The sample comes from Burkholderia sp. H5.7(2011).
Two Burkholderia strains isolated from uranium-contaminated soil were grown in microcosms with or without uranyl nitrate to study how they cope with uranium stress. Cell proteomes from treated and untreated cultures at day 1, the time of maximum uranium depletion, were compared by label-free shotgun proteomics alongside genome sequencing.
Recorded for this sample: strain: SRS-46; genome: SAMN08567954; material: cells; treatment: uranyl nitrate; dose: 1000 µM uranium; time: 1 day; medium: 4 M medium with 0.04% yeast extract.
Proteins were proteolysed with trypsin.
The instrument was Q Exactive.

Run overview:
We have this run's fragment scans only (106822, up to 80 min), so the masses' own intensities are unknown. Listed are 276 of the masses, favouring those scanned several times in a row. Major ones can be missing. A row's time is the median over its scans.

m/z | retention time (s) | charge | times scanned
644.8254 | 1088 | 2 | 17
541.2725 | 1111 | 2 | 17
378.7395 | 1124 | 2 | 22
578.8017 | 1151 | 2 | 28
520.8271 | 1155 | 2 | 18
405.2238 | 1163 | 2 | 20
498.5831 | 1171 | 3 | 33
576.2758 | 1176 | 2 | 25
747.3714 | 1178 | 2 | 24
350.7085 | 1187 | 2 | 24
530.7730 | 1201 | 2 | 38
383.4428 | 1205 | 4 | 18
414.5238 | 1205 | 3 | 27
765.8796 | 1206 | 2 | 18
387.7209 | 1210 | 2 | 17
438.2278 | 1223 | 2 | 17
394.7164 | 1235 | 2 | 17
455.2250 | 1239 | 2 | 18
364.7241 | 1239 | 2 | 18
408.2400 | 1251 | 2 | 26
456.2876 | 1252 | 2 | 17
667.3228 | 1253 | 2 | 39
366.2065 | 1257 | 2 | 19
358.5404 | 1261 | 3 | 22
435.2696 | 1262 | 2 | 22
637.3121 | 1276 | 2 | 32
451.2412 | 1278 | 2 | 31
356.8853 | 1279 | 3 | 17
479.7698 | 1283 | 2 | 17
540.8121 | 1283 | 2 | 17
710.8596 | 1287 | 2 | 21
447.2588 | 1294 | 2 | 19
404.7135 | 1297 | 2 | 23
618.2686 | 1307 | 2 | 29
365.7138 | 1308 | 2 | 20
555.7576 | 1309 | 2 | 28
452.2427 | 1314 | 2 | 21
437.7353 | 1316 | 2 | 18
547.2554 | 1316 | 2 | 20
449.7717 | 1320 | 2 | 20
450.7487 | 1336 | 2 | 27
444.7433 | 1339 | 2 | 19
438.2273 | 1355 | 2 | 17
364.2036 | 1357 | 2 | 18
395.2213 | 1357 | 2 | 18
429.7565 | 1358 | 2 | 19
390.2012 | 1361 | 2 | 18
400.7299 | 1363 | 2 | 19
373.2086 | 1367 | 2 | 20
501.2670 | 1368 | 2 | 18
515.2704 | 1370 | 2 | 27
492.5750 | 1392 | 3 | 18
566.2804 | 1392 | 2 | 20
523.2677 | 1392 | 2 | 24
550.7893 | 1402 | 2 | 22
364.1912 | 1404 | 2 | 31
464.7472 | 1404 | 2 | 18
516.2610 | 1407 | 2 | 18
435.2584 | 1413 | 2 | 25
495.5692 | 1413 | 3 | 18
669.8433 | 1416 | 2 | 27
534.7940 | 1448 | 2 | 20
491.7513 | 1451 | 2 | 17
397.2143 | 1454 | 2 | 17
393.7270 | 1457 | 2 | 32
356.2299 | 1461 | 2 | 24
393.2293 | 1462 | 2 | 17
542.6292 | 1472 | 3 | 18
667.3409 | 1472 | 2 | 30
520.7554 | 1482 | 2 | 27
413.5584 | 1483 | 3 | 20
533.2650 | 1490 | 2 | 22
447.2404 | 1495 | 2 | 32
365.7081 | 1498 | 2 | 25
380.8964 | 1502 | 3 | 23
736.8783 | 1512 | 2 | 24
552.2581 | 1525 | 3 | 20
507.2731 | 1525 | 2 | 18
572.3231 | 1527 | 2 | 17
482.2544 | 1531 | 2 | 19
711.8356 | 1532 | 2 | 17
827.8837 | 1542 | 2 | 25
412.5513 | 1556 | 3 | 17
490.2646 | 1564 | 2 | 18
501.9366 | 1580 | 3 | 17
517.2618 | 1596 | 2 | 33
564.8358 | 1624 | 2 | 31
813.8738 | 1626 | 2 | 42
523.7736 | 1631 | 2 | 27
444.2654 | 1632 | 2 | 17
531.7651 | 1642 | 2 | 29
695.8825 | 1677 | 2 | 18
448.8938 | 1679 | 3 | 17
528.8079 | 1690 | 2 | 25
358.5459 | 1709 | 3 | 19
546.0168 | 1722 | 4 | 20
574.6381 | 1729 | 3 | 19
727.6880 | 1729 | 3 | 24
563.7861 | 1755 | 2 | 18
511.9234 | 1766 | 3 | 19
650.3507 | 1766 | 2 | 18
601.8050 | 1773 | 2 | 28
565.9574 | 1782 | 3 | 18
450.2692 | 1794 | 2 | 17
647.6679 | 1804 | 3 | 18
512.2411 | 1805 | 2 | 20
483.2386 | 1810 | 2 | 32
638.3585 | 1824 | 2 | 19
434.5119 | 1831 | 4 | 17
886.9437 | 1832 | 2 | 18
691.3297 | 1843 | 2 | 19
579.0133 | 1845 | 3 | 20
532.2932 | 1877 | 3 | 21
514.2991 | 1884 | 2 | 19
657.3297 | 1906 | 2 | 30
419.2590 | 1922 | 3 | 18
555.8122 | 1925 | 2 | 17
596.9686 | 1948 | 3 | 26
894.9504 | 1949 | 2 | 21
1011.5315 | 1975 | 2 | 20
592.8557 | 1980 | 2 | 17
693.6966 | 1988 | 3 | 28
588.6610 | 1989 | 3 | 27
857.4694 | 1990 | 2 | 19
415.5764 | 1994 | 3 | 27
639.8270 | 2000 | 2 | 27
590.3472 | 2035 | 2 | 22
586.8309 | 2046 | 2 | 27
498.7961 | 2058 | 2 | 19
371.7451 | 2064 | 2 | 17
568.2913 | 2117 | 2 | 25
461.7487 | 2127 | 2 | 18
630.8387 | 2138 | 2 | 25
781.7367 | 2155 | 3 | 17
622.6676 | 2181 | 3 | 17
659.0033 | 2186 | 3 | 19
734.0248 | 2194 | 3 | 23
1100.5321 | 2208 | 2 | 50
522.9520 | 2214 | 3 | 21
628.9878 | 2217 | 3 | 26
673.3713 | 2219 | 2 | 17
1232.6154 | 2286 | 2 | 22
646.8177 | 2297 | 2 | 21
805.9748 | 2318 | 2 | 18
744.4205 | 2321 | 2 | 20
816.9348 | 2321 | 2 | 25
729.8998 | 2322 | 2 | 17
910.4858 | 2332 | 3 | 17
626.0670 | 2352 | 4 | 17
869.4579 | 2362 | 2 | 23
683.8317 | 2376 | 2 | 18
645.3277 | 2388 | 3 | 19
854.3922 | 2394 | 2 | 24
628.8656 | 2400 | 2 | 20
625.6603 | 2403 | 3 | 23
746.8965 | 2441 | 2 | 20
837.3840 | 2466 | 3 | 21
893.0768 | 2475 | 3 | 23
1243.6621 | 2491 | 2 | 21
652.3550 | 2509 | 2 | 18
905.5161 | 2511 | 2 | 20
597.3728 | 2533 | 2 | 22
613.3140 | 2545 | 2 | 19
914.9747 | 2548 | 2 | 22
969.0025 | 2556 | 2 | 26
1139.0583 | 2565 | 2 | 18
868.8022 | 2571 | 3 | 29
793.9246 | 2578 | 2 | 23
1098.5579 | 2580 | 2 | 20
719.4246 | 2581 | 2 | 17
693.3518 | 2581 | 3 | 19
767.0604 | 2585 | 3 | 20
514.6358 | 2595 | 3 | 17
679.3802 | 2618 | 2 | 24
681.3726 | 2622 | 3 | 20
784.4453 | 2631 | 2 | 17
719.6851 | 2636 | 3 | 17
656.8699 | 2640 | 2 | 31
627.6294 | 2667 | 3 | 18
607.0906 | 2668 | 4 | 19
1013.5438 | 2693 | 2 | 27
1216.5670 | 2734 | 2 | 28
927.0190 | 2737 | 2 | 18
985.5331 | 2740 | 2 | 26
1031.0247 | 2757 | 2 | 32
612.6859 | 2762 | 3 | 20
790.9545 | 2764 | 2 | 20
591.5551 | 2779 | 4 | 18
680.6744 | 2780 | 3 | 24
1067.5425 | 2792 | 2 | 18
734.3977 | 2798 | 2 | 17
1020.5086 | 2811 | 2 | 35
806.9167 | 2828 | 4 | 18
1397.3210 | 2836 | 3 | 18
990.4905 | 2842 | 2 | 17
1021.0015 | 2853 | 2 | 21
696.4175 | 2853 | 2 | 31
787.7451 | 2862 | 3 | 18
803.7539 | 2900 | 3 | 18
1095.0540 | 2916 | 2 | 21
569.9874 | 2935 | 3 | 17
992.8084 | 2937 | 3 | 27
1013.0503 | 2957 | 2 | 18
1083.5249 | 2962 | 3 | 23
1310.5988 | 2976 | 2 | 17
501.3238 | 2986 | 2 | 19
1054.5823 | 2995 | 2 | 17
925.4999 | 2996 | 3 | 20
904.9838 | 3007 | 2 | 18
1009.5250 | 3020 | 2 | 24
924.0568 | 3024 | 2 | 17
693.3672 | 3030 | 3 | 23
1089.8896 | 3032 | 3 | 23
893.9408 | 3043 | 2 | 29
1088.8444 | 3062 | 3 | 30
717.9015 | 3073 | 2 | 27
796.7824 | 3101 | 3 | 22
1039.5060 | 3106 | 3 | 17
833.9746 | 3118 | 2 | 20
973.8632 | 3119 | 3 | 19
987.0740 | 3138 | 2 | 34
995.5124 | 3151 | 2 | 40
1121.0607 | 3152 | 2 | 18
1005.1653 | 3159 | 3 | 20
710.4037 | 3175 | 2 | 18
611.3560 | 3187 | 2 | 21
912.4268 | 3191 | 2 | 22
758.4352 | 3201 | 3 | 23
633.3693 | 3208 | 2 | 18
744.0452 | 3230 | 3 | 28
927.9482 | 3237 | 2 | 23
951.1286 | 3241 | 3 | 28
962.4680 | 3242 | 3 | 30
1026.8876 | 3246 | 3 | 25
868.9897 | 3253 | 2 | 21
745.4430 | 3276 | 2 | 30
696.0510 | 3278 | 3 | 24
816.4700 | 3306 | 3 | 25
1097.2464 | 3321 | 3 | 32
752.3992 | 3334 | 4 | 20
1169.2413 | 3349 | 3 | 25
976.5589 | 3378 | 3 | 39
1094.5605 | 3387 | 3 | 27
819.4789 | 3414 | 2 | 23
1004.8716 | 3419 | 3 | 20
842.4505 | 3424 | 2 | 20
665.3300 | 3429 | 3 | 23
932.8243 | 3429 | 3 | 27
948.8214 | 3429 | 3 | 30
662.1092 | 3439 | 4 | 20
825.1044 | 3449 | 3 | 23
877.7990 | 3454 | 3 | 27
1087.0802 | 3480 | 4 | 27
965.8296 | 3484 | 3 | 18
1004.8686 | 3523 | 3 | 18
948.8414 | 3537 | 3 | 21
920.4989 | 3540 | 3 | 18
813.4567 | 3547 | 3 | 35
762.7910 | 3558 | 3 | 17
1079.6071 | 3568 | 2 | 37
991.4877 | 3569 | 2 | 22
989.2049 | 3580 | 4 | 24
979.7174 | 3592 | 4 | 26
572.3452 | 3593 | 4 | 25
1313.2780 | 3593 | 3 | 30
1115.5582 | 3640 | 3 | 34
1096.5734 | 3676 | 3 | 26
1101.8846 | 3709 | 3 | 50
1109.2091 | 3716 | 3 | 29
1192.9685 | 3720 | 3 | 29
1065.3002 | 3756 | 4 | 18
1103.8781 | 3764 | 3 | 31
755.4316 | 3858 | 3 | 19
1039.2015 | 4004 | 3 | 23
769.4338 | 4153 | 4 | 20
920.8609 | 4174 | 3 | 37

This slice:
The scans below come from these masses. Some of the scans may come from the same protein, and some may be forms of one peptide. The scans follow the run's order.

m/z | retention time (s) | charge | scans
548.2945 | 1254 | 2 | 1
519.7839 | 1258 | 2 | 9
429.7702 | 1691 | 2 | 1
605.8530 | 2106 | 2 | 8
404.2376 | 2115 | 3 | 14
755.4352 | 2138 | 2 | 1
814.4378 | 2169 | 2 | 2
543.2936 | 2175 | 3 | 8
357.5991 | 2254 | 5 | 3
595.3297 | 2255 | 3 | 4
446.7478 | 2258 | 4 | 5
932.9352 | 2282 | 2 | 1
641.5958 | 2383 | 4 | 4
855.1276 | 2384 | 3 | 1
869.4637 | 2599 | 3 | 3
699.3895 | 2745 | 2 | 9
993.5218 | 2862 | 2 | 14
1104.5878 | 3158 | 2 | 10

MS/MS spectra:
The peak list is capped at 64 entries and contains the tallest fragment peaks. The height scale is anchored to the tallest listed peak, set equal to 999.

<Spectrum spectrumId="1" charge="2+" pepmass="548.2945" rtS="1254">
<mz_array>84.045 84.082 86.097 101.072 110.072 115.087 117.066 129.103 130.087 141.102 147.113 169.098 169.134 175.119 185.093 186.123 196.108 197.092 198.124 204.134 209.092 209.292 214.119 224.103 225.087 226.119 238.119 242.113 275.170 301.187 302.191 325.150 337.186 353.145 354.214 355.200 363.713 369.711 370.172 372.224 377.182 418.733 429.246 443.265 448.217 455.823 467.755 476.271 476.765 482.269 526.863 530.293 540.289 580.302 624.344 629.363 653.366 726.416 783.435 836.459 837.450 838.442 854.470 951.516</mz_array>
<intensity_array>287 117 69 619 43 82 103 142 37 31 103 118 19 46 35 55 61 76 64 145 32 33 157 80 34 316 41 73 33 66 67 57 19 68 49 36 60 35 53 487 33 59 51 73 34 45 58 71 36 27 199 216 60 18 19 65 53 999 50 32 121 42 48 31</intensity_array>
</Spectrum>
Leading candidate: (cam)-SPQPVSAPAGK (prob. 85%)
Annotated peaks: 147.11 (y1+); 204.13 (y2+); 275.17 (y3+); 372.22 (y4+); 443.27 (y5+); 530.29 (y6+); 629.36 (y7+); 726.42 (y8+); 363.71 (y8++); 854.47 (y9+); 951.52 (y10+); 476.27 (y10++); 242.11 (b2+); 370.17 (b3+); 129.10 (y1-H2O+); 130.09 (y1-NH3+); 186.12 (y2-H2O+); 354.21 (y4-H2O+); 355.20 (y4-NH3+); 836.46 (y9-H2O+); 837.45 (y9-NH3+); 418.73 (y9-H2O++); 467.76 (y10-NH3++); 224.10 (b2-H2O+); 353.15 (b3-NH3+); 117.07 (a1+); 214.12 (a2+); 141.10 (internal AP-CO); 169.10 (internal AP); 198.12 (internal PQ-CO); 226.12 (internal PQ); 84.05 (imm. Q-NH3); 84.08 (imm. K-NH3); 101.07 (imm. Q)

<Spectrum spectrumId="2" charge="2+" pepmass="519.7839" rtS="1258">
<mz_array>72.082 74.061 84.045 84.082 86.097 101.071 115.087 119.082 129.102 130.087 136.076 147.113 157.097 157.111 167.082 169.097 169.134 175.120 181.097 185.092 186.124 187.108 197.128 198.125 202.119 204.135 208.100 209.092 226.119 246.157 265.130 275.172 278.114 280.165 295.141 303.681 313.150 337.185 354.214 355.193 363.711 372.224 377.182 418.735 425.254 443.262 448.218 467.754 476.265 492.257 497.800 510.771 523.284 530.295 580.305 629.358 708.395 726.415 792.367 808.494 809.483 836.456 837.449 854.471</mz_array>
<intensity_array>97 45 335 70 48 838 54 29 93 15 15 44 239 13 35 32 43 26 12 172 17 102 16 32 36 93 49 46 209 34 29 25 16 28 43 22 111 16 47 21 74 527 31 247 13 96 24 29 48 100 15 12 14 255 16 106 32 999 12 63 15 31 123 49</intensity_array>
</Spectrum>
Compared with scan 1, this peptide measures about 57.02 Da lighter. Recurring here: scan 1's y4+, y5+, y6+, y7+, y8+, y8++, y9+ and y10++. Moved by the same mass: that scan's b2+ to 185.09, b3+ to 313.15.
Leading candidate: SPQPVSAPAGK (prob. 99%)
Annotated peaks: 147.11 (y1+); 204.14 (y2+); 275.17 (y3+); 372.22 (y4+); 443.26 (y5+); 530.30 (y6+); 629.36 (y7+); 726.42 (y8+); 363.71 (y8++); 854.47 (y9+); 476.27 (y10++); 185.09 (b2+); 313.15 (b3+); 129.10 (y1-H2O+); 130.09 (y1-NH3+); 186.12 (y2-H2O+); 187.11 (y2-NH3+); 354.21 (y4-H2O+); 836.46 (y9-H2O+); 837.45 (y9-NH3+); 418.74 (y9-H2O++); 467.75 (y10-NH3++); 167.08 (b2-H2O+); 295.14 (b3-H2O+); 157.10 (a2+); 169.10 (internal AP); 169.13 (internal PV-CO); 197.13 (internal PV); 198.13 (internal PQ-CO); 226.12 (internal PQ); 523.28 (internal PVSAPA); 580.31 (internal PQPVSA); 72.08 (imm. V); 84.05 (imm. Q-NH3); 84.08 (imm. K-NH3); 101.07 (imm. Q)

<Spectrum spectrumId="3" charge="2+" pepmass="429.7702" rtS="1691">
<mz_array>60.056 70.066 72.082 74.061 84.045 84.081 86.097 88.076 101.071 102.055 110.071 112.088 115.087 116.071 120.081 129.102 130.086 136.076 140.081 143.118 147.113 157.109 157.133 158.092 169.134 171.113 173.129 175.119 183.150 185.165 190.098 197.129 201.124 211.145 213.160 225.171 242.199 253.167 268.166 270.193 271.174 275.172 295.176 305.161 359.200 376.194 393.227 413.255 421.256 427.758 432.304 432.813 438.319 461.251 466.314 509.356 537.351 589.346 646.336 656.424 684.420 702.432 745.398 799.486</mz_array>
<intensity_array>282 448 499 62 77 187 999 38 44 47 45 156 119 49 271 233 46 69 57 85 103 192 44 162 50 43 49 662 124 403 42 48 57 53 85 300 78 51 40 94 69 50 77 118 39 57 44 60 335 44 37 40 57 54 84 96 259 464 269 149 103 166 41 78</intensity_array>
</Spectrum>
Leading candidate: RIPVAFR (prob. 99%)
Annotated peaks: 175.12 (y1+); 393.23 (y3+); 589.35 (y5+); 295.18 (y5++); 702.43 (y6+); 270.19 (b2+); 466.31 (b4+); 537.35 (b5+); 684.42 (b6+); 157.11 (y1-H2O+); 158.09 (y1-NH3+); 305.16 (y2-NH3+); 376.19 (y3-NH3+); 253.17 (b2-NH3+); 242.20 (a2+); 438.32 (a4+); 509.36 (a5+); 656.42 (a6+); 421.26 (parent-NH3++); 143.12 (internal VA-CO); 169.13 (internal PV-CO); 171.11 (internal VA); 183.15 (internal IP-CO); 197.13 (internal PV); 211.15 (internal IP); 268.17 (internal PVA); 70.07 (imm. P); 72.08 (imm. V); 86.10 (imm. L/I); 112.09 (imm. R-NH3); 120.08 (imm. F)

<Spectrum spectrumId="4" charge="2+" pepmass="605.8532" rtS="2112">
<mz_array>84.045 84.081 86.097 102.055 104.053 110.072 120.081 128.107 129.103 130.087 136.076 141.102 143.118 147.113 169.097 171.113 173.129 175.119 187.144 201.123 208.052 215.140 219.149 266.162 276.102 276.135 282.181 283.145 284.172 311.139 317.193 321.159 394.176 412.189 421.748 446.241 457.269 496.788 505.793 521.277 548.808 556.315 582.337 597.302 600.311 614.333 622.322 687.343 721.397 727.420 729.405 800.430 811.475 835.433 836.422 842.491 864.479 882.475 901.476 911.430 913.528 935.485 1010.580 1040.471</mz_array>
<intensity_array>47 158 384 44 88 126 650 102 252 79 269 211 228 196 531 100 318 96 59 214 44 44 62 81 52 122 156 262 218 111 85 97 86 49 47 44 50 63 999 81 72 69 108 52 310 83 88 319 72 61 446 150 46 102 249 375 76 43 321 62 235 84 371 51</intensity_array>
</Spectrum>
Leading candidate: VTPAIFNAIHK (prob. 99%)
Annotated peaks: 147.11 (y1+); 284.17 (y2+); 582.34 (y5+); 729.41 (y6+); 842.49 (y7+); 421.75 (y7++); 913.53 (y8+); 457.27 (y8++); 1010.58 (y9+); 505.79 (y9++); 556.32 (y10++); 201.12 (b2+); 129.10 (y1-H2O+); 130.09 (y1-NH3+); 266.16 (y2-H2O+); 173.13 (a2+); 141.10 (internal PA-CO); 169.10 (internal PA); 282.18 (internal PAI); 446.24 (internal AIFN); 614.33 (internal PAIFNA); 84.08 (imm. K-NH3); 86.10 (imm. L/I); 110.07 (imm. H); 120.08 (imm. F)

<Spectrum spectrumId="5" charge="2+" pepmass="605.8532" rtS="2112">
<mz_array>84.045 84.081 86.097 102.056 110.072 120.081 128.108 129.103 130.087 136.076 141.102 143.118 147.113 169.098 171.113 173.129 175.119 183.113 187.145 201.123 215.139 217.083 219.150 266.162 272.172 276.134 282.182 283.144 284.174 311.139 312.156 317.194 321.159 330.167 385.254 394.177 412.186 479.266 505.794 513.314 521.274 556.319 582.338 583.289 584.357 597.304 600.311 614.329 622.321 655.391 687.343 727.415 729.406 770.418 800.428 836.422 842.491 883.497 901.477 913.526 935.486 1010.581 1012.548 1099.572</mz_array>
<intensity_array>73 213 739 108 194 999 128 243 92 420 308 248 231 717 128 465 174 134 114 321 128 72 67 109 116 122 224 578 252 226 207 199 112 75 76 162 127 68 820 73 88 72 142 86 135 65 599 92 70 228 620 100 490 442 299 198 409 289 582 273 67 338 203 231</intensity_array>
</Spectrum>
Same precursor as scan 4 and at about the same time. The peaks in common include scan 4's y2+, y5+, y6+, y7+, y8+, y9+, y9++ and y10++.
Leading candidate: VTPAIFNAIHK (prob. 99%)
Annotated peaks: 147.11 (y1+); 284.17 (y2+); 582.34 (y5+); 729.41 (y6+); 842.49 (y7+); 913.53 (y8+); 1010.58 (y9+); 505.79 (y9++); 556.32 (y10++); 201.12 (b2+); 129.10 (y1-H2O+); 130.09 (y1-NH3+); 266.16 (y2-H2O+); 183.11 (b2-H2O+); 173.13 (a2+); 282.18 (internal PAI); 614.33 (internal PAIFNA); 84.08 (imm. K-NH3); 86.10 (imm. L/I); 110.07 (imm. H); 120.08 (imm. F)
Likely co-fragmented peptide: ISELDAAQLPR (2+), giving 175.12 (y1+); 272.17 (y2+); 330.17 (b3+); 385.25 (y3+); 513.31 (y4+); 584.36 (y5+); 655.39 (y6+); 770.42 (y7+); 883.50 (y8+); 1012.55 (y9+); 1099.57 (y10+)

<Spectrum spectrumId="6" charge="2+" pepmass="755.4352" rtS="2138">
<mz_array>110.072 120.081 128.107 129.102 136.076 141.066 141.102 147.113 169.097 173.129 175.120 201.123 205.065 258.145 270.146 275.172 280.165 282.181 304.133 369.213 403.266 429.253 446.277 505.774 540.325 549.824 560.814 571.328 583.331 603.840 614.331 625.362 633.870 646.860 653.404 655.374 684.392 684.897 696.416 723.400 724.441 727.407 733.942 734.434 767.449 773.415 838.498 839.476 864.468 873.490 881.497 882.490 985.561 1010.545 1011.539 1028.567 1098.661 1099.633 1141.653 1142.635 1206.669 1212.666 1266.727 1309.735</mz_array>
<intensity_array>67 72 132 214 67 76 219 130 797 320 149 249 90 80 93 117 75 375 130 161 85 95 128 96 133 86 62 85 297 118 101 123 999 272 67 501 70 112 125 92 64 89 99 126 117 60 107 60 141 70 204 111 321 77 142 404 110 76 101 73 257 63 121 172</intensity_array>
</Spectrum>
Compared with scan 4, this peptide measures about 299.16 Da heavier. Shared peaks include that scan's b2+ and y1+. Moved by the same mass, divided by the ion's charge: that scan's y2+ to 583.33 (y4+ here), y5+ to 881.50 (y7+ here), y6+ to 1028.57 (y8+ here), y7+ to 1141.65 (y9+ here), y7++ to 571.33 (y9++ here).
Leading candidate: VTPAIFNAIHK(carb)QK (prob. 85%)
Annotated peaks: 147.11 (y1+); 275.17 (y2+); 446.28 (y3+); 583.33 (y4+); 696.42 (y5+); 767.45 (y6+); 881.50 (y7+); 1028.57 (y8+); 1141.65 (y9+); 571.33 (y9++); 1309.74 (y11+); 655.37 (y11++); 201.12 (b2+); 369.21 (b4+); 129.10 (y1-H2O+); 258.15 (y2-NH3+); 864.47 (y7-NH3+); 1011.54 (y8-NH3+); 646.86 (y11-NH3++); 280.17 (b3-H2O+); 173.13 (a2+); 270.15 (internal TPA); 282.18 (internal PAI); 429.25 (internal PAIF); 614.33 (internal PAIFNA); 110.07 (imm. H); 120.08 (imm. F)

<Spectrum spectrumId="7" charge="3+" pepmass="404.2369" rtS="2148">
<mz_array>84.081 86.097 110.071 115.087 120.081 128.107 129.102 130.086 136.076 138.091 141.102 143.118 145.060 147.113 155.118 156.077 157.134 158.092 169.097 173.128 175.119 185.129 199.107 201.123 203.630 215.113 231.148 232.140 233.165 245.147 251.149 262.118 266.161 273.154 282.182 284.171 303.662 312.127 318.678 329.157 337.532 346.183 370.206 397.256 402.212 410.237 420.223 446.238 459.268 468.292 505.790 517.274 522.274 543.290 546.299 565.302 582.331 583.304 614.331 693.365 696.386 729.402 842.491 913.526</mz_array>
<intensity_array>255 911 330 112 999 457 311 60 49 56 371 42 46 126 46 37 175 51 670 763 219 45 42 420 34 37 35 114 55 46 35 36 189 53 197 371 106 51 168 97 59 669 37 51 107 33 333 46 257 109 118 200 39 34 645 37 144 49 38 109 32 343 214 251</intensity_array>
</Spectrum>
Same neutral mass as scan 4, in a different charge state. Shared peaks include scan 4's b2+, y1+, y2+, y5+, y6+, y7+, y8+ and y9++.
Leading candidate: VTPAIFNAIHK (prob. 99%)
Annotated peaks: 147.11 (y1+); 284.17 (y2+); 397.26 (y3+); 468.29 (y4+); 582.33 (y5+); 729.40 (y6+); 842.49 (y7+); 913.53 (y8+); 505.79 (y9++); 337.53 (y9+++); 201.12 (b2+); 129.10 (y1-H2O+); 130.09 (y1-NH3+); 266.16 (y2-H2O+); 173.13 (a2+); 141.10 (internal PA-CO); 157.13 (internal AI-CO); 169.10 (internal PA); 185.13 (internal AI); 199.11 (internal TP); 251.15 (internal IH); 262.12 (internal FN); 282.18 (internal PAI); 446.24 (internal AIFN); 543.29 (internal PAIFN); 614.33 (internal PAIFNA); 84.08 (imm. K-NH3); 86.10 (imm. L/I); 110.07 (imm. H); 120.08 (imm. F)
Likely co-fragmented peptide: SGKFPFSINGR (3+), giving 145.06 (b2+); 175.12 (y1+); 232.14 (y2+); 273.15 (b3+); 346.18 (y3+); 420.22 (b4+); 459.27 (y4+); 517.27 (b5+); 546.30 (y5+); 693.37 (y6+)

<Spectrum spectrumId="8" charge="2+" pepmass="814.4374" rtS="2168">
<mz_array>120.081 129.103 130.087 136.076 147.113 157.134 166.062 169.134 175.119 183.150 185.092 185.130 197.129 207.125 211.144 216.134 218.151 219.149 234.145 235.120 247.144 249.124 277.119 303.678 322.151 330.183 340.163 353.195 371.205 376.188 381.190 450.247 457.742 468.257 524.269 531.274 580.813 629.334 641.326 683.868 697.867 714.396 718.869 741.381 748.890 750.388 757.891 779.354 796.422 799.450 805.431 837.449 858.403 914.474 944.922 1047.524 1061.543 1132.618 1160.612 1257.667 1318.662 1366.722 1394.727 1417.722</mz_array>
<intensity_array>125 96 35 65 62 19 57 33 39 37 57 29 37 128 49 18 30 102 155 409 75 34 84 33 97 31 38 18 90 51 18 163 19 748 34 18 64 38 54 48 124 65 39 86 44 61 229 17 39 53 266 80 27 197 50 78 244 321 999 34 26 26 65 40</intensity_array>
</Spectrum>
Leading candidate: IPVAFRDDFVPHSK (prob. 99%)
Annotated peaks: 147.11 (y1+); 234.15 (y2+); 371.21 (y3+); 468.26 (y4+); 714.40 (y6+); 1318.66 (y11+); 1417.72 (y12+); 757.89 (y13++); 211.14 (b2+); 799.45 (b7+); 914.47 (b8+); 457.74 (b8++); 1061.54 (b9+); 531.27 (b9++); 1160.61 (b10+); 580.81 (b10++); 1257.67 (b11+); 629.33 (b11++); 1394.73 (b12+); 697.87 (b12++); 741.38 (b13++); 129.10 (y1-H2O+); 130.09 (y1-NH3+); 216.13 (y2-H2O+); 353.20 (y3-H2O+); 450.25 (y4-H2O+); 748.89 (y13-H2O++); 183.15 (a2+); 1132.62 (a10+); 1366.72 (a12+); 805.43 (parent-H2O++); 169.13 (internal PV-CO); 197.13 (internal PV); 207.13 (internal PH-CO); 219.15 (internal FV-CO); 235.12 (internal PH); 247.14 (internal FV); 322.15 (internal PHS); 120.08 (imm. F)

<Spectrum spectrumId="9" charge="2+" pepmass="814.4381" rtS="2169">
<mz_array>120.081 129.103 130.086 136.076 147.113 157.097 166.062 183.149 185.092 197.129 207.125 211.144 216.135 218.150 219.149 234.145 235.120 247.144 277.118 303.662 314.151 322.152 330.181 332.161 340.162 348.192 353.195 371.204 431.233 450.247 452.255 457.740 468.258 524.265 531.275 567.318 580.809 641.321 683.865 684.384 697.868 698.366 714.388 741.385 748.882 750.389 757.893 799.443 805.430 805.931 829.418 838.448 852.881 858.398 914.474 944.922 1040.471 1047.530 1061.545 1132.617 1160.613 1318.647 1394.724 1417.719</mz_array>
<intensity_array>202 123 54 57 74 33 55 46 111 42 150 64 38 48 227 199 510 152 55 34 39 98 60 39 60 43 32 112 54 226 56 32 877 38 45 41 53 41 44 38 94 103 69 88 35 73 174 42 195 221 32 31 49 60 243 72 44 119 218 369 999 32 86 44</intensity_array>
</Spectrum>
Same precursor as scan 8 and at about the same time. The peaks in common include scan 8's y1+, y2+, y3+, y4+, y6+, y11+, y12+ and y13++.
Leading candidate: IPVAFRDDFVPHSK (prob. 99%)
Annotated peaks: 147.11 (y1+); 234.15 (y2+); 371.20 (y3+); 468.26 (y4+); 714.39 (y6+); 829.42 (y7+); 1318.65 (y11+); 1417.72 (y12+); 757.89 (y13++); 211.14 (b2+); 799.44 (b7+); 914.47 (b8+); 457.74 (b8++); 1061.55 (b9+); 531.28 (b9++); 1160.61 (b10+); 580.81 (b10++); 1394.72 (b12+); 697.87 (b12++); 741.39 (b13++); 129.10 (y1-H2O+); 130.09 (y1-NH3+); 216.14 (y2-H2O+); 353.20 (y3-H2O+); 450.25 (y4-H2O+); 748.88 (y13-H2O++); 183.15 (a2+); 1132.62 (a10+); 805.43 (parent-H2O++); 197.13 (internal PV); 207.13 (internal PH-CO); 219.15 (internal FV-CO); 235.12 (internal PH); 247.14 (internal FV); 322.15 (internal PHS); 120.08 (imm. F); 698.37 (b12++ M+1); 805.93 (parent-H2O++ M+1)

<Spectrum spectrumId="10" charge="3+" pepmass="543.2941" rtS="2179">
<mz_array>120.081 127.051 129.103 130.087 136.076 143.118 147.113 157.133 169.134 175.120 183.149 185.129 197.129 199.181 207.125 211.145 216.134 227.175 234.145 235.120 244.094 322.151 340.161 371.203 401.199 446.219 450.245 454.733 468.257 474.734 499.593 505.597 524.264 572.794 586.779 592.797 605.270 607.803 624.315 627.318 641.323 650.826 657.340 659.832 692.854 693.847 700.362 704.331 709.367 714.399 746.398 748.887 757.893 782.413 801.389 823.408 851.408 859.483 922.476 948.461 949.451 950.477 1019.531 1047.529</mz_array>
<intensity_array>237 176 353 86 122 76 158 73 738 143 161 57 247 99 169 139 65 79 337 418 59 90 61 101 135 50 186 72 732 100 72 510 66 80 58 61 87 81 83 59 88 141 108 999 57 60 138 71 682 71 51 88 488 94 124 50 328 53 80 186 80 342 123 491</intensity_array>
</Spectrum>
Same neutral mass as scan 8, at another charge and at about the same time. Recurring here: scan 8's b2+, y1+, y2+, y3+, y4+, y6+ and y13++.
Leading candidate: IPVAFRDDFVPHSK (prob. 99%)
Annotated peaks: 147.11 (y1+); 234.15 (y2+); 371.20 (y3+); 468.26 (y4+); 714.40 (y6+); 624.32 (y10++); 659.83 (y11++); 709.37 (y12++); 757.89 (y13++); 505.60 (y13+++); 211.15 (b2+); 129.10 (y1-H2O+); 130.09 (y1-NH3+); 216.13 (y2-H2O+); 450.25 (y4-H2O+); 650.83 (y11-H2O++); 700.36 (y12-H2O++); 748.89 (y13-H2O++); 183.15 (a2+); 169.13 (internal PV-CO); 197.13 (internal PV); 207.13 (internal PH-CO); 235.12 (internal PH); 322.15 (internal PHS); 120.08 (imm. F)

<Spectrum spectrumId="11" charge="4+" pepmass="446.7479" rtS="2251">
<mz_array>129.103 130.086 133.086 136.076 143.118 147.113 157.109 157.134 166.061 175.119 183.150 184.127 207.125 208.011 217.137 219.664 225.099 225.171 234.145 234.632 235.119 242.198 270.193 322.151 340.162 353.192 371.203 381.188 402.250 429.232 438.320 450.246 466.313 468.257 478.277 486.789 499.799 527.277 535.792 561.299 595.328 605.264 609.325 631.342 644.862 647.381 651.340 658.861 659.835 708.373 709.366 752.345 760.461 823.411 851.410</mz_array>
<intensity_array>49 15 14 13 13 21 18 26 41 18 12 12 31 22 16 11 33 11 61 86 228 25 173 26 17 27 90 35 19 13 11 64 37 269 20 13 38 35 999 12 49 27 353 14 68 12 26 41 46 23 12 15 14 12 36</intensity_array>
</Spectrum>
Relative to scan 9, the neutral mass is about 156.10 Da heavier. Shared peaks include that scan's y1+, y2+, y3+ and y4+. Moved by the same mass, divided by the ion's charge: scan 9's b8++ to 535.79 (b9++ here), b9++ to 609.33 (b10++ here), b10++ to 658.86 (b11++ here).
Leading candidate: RIPVAFRDDFVPHSK (prob. 99%)
Annotated peaks: 147.11 (y1+); 234.15 (y2+); 371.20 (y3+); 468.26 (y4+); 234.63 (y4++); 659.84 (y11++); 709.37 (y12++); 270.19 (b2+); 184.13 (b3++); 466.31 (b4+); 478.28 (b8++); 535.79 (b9++); 609.33 (b10++); 658.86 (b11++); 129.10 (y1-H2O+); 130.09 (y1-NH3+); 353.19 (y3-H2O+); 450.25 (y4-H2O+); 175.12 (b3-H2O++); 527.28 (b9-NH3++); 242.20 (a2+); 438.32 (a4+); 595.33 (parent+++); 207.13 (internal PH-CO); 225.10 (internal HS); 235.12 (internal PH); 322.15 (internal PHS)

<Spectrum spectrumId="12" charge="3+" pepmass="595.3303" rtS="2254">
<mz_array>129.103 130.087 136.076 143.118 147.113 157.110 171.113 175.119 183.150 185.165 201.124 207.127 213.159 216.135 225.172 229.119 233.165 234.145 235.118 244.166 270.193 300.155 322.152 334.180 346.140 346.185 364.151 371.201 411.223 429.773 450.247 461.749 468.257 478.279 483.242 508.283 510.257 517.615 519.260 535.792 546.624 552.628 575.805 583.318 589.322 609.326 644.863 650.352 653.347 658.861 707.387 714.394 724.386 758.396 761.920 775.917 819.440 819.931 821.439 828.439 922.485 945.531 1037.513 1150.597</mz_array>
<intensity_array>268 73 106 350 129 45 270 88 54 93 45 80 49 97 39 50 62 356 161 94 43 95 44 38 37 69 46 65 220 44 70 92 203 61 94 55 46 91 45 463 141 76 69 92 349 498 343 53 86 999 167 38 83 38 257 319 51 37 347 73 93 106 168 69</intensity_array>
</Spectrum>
The same neutral mass as scan 11, at another charge and at about the same time. The peaks in common include scan 11's b8++, b9++, b10++, b11++, y1+, y2+, y3+ and y4+.
Leading candidate: RIPVAFRDDFVPHSK (prob. 90%)
Annotated peaks: 147.11 (y1+); 234.15 (y2+); 371.20 (y3+); 468.26 (y4+); 714.39 (y6+); 270.19 (b2+); 478.28 (b8++); 535.79 (b9++); 609.33 (b10++); 658.86 (b11++); 707.39 (b12++); 775.92 (b13++); 819.44 (b14++); 129.10 (y1-H2O+); 130.09 (y1-NH3+); 216.14 (y2-H2O+); 450.25 (y4-H2O+); 175.12 (b3-H2O++); 650.35 (b11-NH3++); 589.32 (parent-H2O+++); 235.12 (internal PH); 322.15 (internal PHS)
Likely co-fragmented peptide: GLEYAVIDTPAGLHGNR (3+), giving 171.11 (b2+); 300.16 (b3+); 346.19 (y3+); 483.24 (y4+); 653.35 (y6+); 724.39 (y7+); 821.44 (y8+); 922.49 (y9+); 1037.51 (y10+); 1150.60 (y11+)

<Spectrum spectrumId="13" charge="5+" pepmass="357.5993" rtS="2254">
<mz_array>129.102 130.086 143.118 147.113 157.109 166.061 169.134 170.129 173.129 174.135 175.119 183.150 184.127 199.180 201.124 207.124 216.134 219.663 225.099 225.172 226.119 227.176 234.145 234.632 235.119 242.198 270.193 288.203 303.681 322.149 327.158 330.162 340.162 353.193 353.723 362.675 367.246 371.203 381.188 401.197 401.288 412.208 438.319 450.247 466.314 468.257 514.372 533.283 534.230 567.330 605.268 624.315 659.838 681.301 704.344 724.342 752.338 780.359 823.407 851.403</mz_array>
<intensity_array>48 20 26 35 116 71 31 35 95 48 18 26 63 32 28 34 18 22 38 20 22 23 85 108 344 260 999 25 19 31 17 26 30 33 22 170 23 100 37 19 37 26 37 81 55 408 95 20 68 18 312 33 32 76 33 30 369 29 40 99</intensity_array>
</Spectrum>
Same neutral mass as scan 11, in a different charge state and at about the same time. Recurring here: that scan's b3++, b4+, y1+, y2+, y3+, y4+, y4++ and y11++.
Leading candidate: RIPVAFRDDFVPHSK (prob. 99%)
Annotated peaks: 147.11 (y1+); 234.15 (y2+); 371.20 (y3+); 468.26 (y4+); 234.63 (y4++); 567.33 (y5+); 624.32 (y10++); 659.84 (y11++); 270.19 (b2+); 367.25 (b3+); 184.13 (b3++); 466.31 (b4+); 129.10 (y1-H2O+); 130.09 (y1-NH3+); 216.13 (y2-H2O+); 353.19 (y3-H2O+); 450.25 (y4-H2O+); 226.12 (y4-NH3++); 175.12 (b3-H2O++); 242.20 (a2+); 438.32 (a4+); 207.12 (internal PH-CO); 225.10 (internal HS); 235.12 (internal PH); 322.15 (internal PHS); 534.23 (internal FRDD)

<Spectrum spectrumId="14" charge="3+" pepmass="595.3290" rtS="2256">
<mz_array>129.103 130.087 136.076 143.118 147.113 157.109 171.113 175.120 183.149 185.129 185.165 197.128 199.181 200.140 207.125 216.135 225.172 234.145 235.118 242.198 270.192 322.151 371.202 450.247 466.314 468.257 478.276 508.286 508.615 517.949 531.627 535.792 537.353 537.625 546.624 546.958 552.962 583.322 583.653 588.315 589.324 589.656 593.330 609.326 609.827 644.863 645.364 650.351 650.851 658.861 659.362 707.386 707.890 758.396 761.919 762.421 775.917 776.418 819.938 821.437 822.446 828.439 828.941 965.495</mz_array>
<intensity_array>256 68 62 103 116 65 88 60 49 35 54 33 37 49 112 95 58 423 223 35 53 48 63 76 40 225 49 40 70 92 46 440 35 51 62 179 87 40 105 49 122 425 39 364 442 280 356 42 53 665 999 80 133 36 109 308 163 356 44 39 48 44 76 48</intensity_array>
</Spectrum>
Same neutral mass as scan 11, in a different charge state and at about the same time. Recurring here: scan 11's b8++, b9++, b10++, b11++, y1+, y2+, y3+ and y4+.
Leading candidate: RIPVAFRDDFVPHSK (prob. 99%)
Annotated peaks: 147.11 (y1+); 234.15 (y2+); 371.20 (y3+); 468.26 (y4+); 270.19 (b2+); 466.31 (b4+); 537.35 (b5+); 478.28 (b8++); 535.79 (b9++); 609.33 (b10++); 658.86 (b11++); 707.39 (b12++); 775.92 (b13++); 129.10 (y1-H2O+); 130.09 (y1-NH3+); 216.14 (y2-H2O+); 450.25 (y4-H2O+); 175.12 (b3-H2O++); 650.35 (b11-NH3++); 242.20 (a2+); 589.32 (parent-H2O+++); 589.66 (parent-NH3+++); 322.15 (internal PHS); 609.83 (b10++ M+1); 650.85 (b11-NH3++ M+1); 659.36 (b11++ M+1); 707.89 (b12++ M+1)

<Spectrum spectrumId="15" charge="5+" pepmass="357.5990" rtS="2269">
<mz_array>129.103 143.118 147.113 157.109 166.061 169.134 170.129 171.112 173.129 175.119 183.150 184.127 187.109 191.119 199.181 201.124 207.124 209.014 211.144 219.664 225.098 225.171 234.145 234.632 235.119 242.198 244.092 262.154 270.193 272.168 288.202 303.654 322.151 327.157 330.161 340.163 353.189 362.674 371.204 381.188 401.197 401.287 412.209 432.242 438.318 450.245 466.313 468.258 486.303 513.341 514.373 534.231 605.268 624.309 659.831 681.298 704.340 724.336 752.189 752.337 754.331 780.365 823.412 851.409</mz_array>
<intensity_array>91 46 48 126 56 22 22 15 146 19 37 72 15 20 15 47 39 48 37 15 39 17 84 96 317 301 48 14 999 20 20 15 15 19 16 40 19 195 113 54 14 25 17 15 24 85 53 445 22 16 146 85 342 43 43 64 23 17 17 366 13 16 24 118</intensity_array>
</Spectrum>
Same precursor as scan 13 and at about the same time. Recurring here: that scan's b4+, y1+, y2+, y3+, y4+, y4++, y10++ and y11++.
Leading candidate: RIPVAFRDDFVPHSK (prob. 99%)
Annotated peaks: 147.11 (y1+); 234.15 (y2+); 371.20 (y3+); 468.26 (y4+); 234.63 (y4++); 624.31 (y10++); 659.83 (y11++); 270.19 (b2+); 184.13 (b3++); 466.31 (b4+); 129.10 (y1-H2O+); 450.25 (y4-H2O+); 175.12 (b3-H2O++); 242.20 (a2+); 438.32 (a4+); 143.12 (internal VA-CO); 171.11 (internal VA); 183.15 (internal IP-CO); 207.12 (internal PH-CO); 211.14 (internal IP); 225.10 (internal HS); 235.12 (internal PH); 322.15 (internal PHS); 534.23 (internal FRDD)

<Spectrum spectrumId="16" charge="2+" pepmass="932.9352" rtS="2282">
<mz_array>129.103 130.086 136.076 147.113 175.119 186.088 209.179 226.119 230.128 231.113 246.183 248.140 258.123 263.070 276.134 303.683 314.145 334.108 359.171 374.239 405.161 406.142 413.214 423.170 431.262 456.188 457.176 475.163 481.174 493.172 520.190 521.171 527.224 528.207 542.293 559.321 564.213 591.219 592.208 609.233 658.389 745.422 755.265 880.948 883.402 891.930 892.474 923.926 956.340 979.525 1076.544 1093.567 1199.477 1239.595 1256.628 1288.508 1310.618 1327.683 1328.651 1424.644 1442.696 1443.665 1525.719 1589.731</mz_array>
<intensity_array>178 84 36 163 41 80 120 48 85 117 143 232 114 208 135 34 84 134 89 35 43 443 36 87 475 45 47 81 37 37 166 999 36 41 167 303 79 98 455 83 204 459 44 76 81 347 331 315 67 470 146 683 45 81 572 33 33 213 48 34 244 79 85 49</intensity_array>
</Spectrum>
Leading candidate: QFM(ox)DAYNSFSVQGQVK (prob. 99%)
Annotated peaks: 147.11 (y1+); 246.18 (y2+); 374.24 (y3+); 431.26 (y4+); 559.32 (y5+); 658.39 (y6+); 745.42 (y7+); 979.53 (y9+); 1093.57 (y10+); 1256.63 (y11+); 1442.70 (y13+); 1589.73 (y14+); 276.13 (b2+); 423.17 (b3+); 609.23 (b5+); 129.10 (y1-H2O+); 130.09 (y1-NH3+); 542.29 (y5-NH3+); 1076.54 (y10-NH3+); 1239.60 (y11-NH3+); 258.12 (b2-H2O+); 359.17 (b3-CH4SO+); 405.16 (b3-H2O+); 406.14 (b3-NH3+); 520.19 (b4-H2O+); 521.17 (b4-NH3+); 591.22 (b5-H2O+); 592.21 (b5-NH3+); 755.27 (b6-NH3+); 956.34 (b8-NH3+); 248.14 (a2+); 923.93 (parent-H2O++); 186.09 (internal QG); 263.07 (internal M(ox)D); 314.15 (internal QGQ); 334.11 (internal M(ox)DA); 413.21 (internal VQGQ); 481.17 (internal FM(ox)DA); 136.08 (imm. Y)

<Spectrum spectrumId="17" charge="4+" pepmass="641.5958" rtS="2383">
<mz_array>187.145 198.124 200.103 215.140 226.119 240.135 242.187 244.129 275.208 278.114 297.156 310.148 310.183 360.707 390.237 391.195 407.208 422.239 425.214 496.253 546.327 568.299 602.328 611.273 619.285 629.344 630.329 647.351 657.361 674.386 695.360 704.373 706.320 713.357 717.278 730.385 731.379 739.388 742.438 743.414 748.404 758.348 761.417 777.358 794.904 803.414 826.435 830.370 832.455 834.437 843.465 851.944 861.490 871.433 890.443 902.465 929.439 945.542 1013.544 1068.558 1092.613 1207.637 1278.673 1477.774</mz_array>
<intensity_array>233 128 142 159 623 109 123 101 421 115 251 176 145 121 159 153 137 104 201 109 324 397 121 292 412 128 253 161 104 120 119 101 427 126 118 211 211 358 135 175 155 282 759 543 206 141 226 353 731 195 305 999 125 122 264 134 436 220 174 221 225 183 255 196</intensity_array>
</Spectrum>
Leading candidate: QKNYLLTPQAQADFLASQGVDKK (prob. 99%)
Annotated peaks: 275.21 (y2+); 390.24 (y3+); 546.33 (y5+); 674.39 (y6+); 761.42 (y7+); 832.46 (y8+); 945.54 (y9+); 1092.61 (y10+); 1207.64 (y11+); 1278.67 (y12+); 1477.77 (y14+); 739.39 (y14++); 803.41 (y15++); 851.94 (y16++); 568.30 (y16+++); 902.47 (y17++); 647.35 (b5+); 861.49 (b7+); 657.36 (y6-NH3+); 695.36 (y13-NH3++); 730.39 (y14-H2O++); 794.90 (y15-NH3++); 240.14 (b2-NH3+); 629.34 (b5-H2O+); 630.33 (b5-NH3+); 743.41 (b6-NH3+); 422.24 (b7-H2O++); 187.15 (internal LT-CO); 198.12 (internal PQ-CO); 200.10 (internal QA); 215.14 (internal LT); 226.12 (internal PQ); 244.13 (internal DK); 278.11 (internal NY); 297.16 (internal PQA); 425.21 (internal PQAQ); 496.25 (internal PQAQA)

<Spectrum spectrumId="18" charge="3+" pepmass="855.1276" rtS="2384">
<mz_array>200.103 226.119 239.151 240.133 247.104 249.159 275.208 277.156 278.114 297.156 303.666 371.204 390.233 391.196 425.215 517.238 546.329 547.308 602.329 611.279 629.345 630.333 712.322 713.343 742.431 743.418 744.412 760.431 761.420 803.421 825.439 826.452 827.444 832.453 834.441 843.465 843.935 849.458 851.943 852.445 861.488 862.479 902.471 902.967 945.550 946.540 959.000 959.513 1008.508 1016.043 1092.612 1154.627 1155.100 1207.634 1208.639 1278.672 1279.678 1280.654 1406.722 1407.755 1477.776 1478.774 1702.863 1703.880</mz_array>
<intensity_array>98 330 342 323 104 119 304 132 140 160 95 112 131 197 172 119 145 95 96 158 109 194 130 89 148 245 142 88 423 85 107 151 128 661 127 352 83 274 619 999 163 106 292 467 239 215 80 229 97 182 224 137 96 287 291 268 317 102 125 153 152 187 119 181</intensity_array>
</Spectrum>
The same neutral mass as scan 17, at another charge and at about the same time. Recurring here: scan 17's y9+, y10+, y11+, y12+, y14+, y15++, y16++ and y17++.
Leading candidate: QKNYLLTPQAQADFLASQGVDKK (prob. 99%)
Annotated peaks: 275.21 (y2+); 390.23 (y3+); 546.33 (y5+); 761.42 (y7+); 832.45 (y8+); 945.55 (y9+); 1092.61 (y10+); 1207.63 (y11+); 1278.67 (y12+); 1406.72 (y13+); 1477.78 (y14+); 803.42 (y15++); 1702.86 (y16+); 851.94 (y16++); 902.47 (y17++); 959.00 (y18++); 371.20 (b3+); 760.43 (b6+); 861.49 (b7+); 239.15 (b2-H2O+); 240.13 (b2-NH3+); 517.24 (b4-NH3+); 629.35 (b5-H2O+); 630.33 (b5-NH3+); 742.43 (b6-H2O+); 743.42 (b6-NH3+); 843.47 (b7-H2O+); 849.46 (parent-NH3+++); 200.10 (internal QA); 226.12 (internal PQ); 249.16 (internal YL-CO); 277.16 (internal YL); 278.11 (internal NY); 297.16 (internal PQA); 391.20 (internal NYL); 425.22 (internal PQAQ); 611.28 (internal PQAQAD); 852.45 (y16++ M+1); 902.97 (y17++ M+1); 1208.64 (y11+ M+1); 1279.68 (y12+ M+1); 1478.77 (y14+ M+1); 1703.88 (y16+ M+1)

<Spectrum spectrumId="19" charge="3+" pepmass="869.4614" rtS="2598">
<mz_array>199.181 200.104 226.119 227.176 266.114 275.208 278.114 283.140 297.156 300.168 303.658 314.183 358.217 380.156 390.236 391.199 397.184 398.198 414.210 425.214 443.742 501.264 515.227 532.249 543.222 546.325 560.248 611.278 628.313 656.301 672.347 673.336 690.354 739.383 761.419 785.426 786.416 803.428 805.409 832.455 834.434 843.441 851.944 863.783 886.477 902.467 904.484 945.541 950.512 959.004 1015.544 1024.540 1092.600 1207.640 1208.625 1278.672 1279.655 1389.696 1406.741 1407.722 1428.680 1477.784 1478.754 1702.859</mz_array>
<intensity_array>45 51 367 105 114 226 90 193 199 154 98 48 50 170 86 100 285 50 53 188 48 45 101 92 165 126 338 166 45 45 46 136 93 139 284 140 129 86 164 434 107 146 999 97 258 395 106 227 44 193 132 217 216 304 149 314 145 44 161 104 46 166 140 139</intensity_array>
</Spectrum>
Against scan 18, the neutral mass is about 43.00 Da heavier. Shared peaks include scan 18's y11+, y12+, y13+, y14+, y16+, y16++, y17++ and y18++. Moved by the same mass: scan 18's b3+ to 414.21, b6+ to 803.43, b7+ to 904.48.
Leading candidate: QK(carb)NYLLTPQAQADFLASQGVDKK (prob. 90%)
Annotated peaks: 275.21 (y2+); 390.24 (y3+); 546.33 (y5+); 761.42 (y7+); 832.46 (y8+); 945.54 (y9+); 1092.60 (y10+); 1207.64 (y11+); 1278.67 (y12+); 1406.74 (y13+); 1477.78 (y14+); 739.38 (y14++); 1702.86 (y16+); 851.94 (y16++); 902.47 (y17++); 959.00 (y18++); 1015.54 (y19++); 300.17 (b2+); 414.21 (b3+); 690.35 (b5+); 803.43 (b6+); 904.48 (b7+); 1389.70 (y13-NH3+); 843.44 (y16-NH3++); 950.51 (y18-NH3++); 283.14 (b2-NH3+); 397.18 (b3-NH3+); 560.25 (b4-NH3+); 672.35 (b5-H2O+); 673.34 (b5-NH3+); 785.43 (b6-H2O+); 786.42 (b6-NH3+); 886.48 (b7-H2O+); 443.74 (b7-H2O++); 863.78 (parent-NH3+++); 199.18 (internal LL-CO); 200.10 (internal QA); 226.12 (internal PQ); 227.18 (internal LL); 278.11 (internal NY); 297.16 (internal PQA); 391.20 (internal NYL); 425.21 (internal PQAQ); 611.28 (internal PQAQAD)

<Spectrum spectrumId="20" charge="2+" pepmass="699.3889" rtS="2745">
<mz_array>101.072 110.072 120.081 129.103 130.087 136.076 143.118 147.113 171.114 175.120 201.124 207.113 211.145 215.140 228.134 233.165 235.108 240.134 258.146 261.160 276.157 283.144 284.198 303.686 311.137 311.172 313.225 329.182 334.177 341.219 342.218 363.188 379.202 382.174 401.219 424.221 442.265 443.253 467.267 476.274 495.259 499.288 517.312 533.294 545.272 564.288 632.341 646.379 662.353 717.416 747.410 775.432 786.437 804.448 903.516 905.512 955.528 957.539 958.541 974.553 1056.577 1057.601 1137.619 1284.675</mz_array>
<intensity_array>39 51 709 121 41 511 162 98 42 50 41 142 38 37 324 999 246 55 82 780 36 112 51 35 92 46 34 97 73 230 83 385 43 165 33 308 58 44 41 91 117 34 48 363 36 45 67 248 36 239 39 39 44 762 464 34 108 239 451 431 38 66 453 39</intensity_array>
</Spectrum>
Leading candidate: LFYAVSALGISEK (prob. 99%)
Annotated peaks: 147.11 (y1+); 276.16 (y2+); 363.19 (y3+); 476.27 (y4+); 533.29 (y5+); 646.38 (y6+); 717.42 (y7+); 804.45 (y8+); 903.52 (y9+); 974.55 (y10+); 1137.62 (y11+); 1284.68 (y12+); 261.16 (b2+); 424.22 (b3+); 495.26 (b4+); 129.10 (y1-H2O+); 130.09 (y1-NH3+); 258.15 (y2-H2O+); 786.44 (y8-H2O+); 443.25 (y9-H2O++); 233.17 (a2+); 467.27 (a4+); 143.12 (internal AV-CO); 171.11 (internal AV); 201.12 (internal IS); 207.11 (internal YA-CO); 235.11 (internal YA); 283.14 (internal FY-CO); 284.20 (internal LGI); 311.14 (internal FY); 329.18 (internal AVSA); 334.18 (internal YAV); 382.17 (internal FYA); 120.08 (imm. F); 136.08 (imm. Y)

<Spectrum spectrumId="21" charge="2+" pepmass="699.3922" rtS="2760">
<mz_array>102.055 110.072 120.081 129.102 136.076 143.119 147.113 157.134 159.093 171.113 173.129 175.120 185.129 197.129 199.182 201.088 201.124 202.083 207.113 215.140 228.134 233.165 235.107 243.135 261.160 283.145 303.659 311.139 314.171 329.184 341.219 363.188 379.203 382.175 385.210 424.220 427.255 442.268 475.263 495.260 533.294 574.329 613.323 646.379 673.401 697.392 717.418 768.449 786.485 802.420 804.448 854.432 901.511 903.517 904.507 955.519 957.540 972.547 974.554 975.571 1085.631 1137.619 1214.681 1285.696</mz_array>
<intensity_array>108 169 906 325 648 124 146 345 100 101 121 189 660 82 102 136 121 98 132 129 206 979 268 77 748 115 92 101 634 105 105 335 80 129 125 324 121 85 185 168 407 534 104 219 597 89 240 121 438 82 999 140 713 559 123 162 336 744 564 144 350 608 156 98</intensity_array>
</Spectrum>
The same precursor as scan 20 and at about the same time. The peaks in common include that scan's y3+, y5+, y6+, y7+, y8+, y9+, y10+ and y11+.
Leading candidate: LFYAVSALGISEK (prob. 99%)
Annotated peaks: 147.11 (y1+); 363.19 (y3+); 533.29 (y5+); 646.38 (y6+); 717.42 (y7+); 804.45 (y8+); 903.52 (y9+); 974.55 (y10+); 1137.62 (y11+); 261.16 (b2+); 424.22 (b3+); 495.26 (b4+); 129.10 (y1-H2O+); 233.17 (a2+); 143.12 (internal AV-CO); 171.11 (internal AV); 173.13 (internal IS-CO); 201.12 (internal IS); 207.11 (internal YA-CO); 235.11 (internal YA); 283.15 (internal FY-CO); 311.14 (internal FY); 329.18 (internal AVSA); 382.18 (internal FYA); 102.06 (imm. E); 120.08 (imm. F); 136.08 (imm. Y)
Likely co-fragmented peptide: LAELADLVVNRVS (2+), giving 185.13 (b2+); 314.17 (b3+); 427.26 (b4+); 475.26 (y4+); 574.33 (y5+); 613.32 (b6+); 673.40 (y6+); 786.49 (y7+); 901.51 (y8+); 972.55 (y9+); 1085.63 (y10+); 1214.68 (y11+)

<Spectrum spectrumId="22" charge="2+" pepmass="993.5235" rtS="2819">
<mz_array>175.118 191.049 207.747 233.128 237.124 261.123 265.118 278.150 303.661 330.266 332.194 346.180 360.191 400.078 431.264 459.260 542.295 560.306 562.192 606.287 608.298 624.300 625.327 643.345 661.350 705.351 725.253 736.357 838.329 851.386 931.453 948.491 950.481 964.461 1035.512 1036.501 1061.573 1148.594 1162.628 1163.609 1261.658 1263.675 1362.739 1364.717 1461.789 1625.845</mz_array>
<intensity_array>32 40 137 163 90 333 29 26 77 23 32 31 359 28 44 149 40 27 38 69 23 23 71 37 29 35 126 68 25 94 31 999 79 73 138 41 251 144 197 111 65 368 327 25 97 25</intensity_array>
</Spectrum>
Leading candidate: no peptide assigned

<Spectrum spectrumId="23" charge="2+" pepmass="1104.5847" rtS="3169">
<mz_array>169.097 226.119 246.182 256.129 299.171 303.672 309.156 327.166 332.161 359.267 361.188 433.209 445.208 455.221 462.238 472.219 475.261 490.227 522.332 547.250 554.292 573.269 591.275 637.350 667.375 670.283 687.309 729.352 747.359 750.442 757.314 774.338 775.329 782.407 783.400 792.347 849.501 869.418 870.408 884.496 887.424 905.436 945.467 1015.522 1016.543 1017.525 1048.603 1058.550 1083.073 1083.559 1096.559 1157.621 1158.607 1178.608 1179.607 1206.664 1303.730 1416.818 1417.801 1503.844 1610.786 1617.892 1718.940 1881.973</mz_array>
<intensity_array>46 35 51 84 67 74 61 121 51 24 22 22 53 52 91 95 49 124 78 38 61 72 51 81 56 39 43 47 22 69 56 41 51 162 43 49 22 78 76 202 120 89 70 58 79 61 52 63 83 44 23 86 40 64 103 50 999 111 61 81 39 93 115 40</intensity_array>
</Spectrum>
Leading candidate: no confident match

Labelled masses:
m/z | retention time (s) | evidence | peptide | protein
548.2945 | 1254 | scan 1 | (cam)-SPQPVSAPAGK | a variant or close relative of Thiol:disulfide interchange protein (A0A104VG65)
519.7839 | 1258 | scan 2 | SPQPVSAPAGK | a variant or close relative of Thiol:disulfide interchange protein (A0A104VG65)
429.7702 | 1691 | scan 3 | RIPVAFR | Thiol:disulfide interchange protein (A0A104VG65)
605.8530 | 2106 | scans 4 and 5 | VTPAIFNAIHK | Thiol:disulfide interchange protein (A0A104VG65)
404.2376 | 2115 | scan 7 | VTPAIFNAIHK | Thiol:disulfide interchange protein (A0A104VG65)
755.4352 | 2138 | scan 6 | VTPAIFNAIHK(carb)QK | Thiol:disulfide interchange protein (A0A104VG65)
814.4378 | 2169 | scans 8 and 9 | IPVAFRDDFVPHSK | Thiol:disulfide interchange protein (A0A104VG65)
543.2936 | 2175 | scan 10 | IPVAFRDDFVPHSK | Thiol:disulfide interchange protein (A0A104VG65)
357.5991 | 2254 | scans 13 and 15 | RIPVAFRDDFVPHSK | Thiol:disulfide interchange protein (A0A104VG65)
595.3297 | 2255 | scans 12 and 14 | RIPVAFRDDFVPHSK | Thiol:disulfide interchange protein (A0A104VG65)
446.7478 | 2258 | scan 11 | RIPVAFRDDFVPHSK | Thiol:disulfide interchange protein (A0A104VG65)
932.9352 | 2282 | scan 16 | QFM(ox)DAYNSFSVQGQVK | a variant or close relative of Thiol:disulfide interchange protein (A0A104VG65)
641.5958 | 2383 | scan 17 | QKNYLLTPQAQADFLASQGVDKK | Thiol:disulfide interchange protein (A0A104VG65)
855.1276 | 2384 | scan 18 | QKNYLLTPQAQADFLASQGVDKK | Thiol:disulfide interchange protein (A0A104VG65)
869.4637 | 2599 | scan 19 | QK(carb)NYLLTPQAQADFLASQGVDKK | Thiol:disulfide interchange protein (A0A104VG65)
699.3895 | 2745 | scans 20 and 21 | LFYAVSALGISEK | Thiol:disulfide interchange protein (A0A104VG65)
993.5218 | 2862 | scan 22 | not assigned | -
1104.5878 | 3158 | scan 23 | not assigned | -

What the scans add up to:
- Scans 1, 2, 3, 4, 5, 6, 7, 8, 9, 10, 11, 12, 13, 14, 15, 16, 17, 18, 19, 20 and 21: 9 peptides of Thiol:disulfide interchange protein (BGV66_07860, A0A104VG65, Burkholderia ubonensis) or of its close relatives.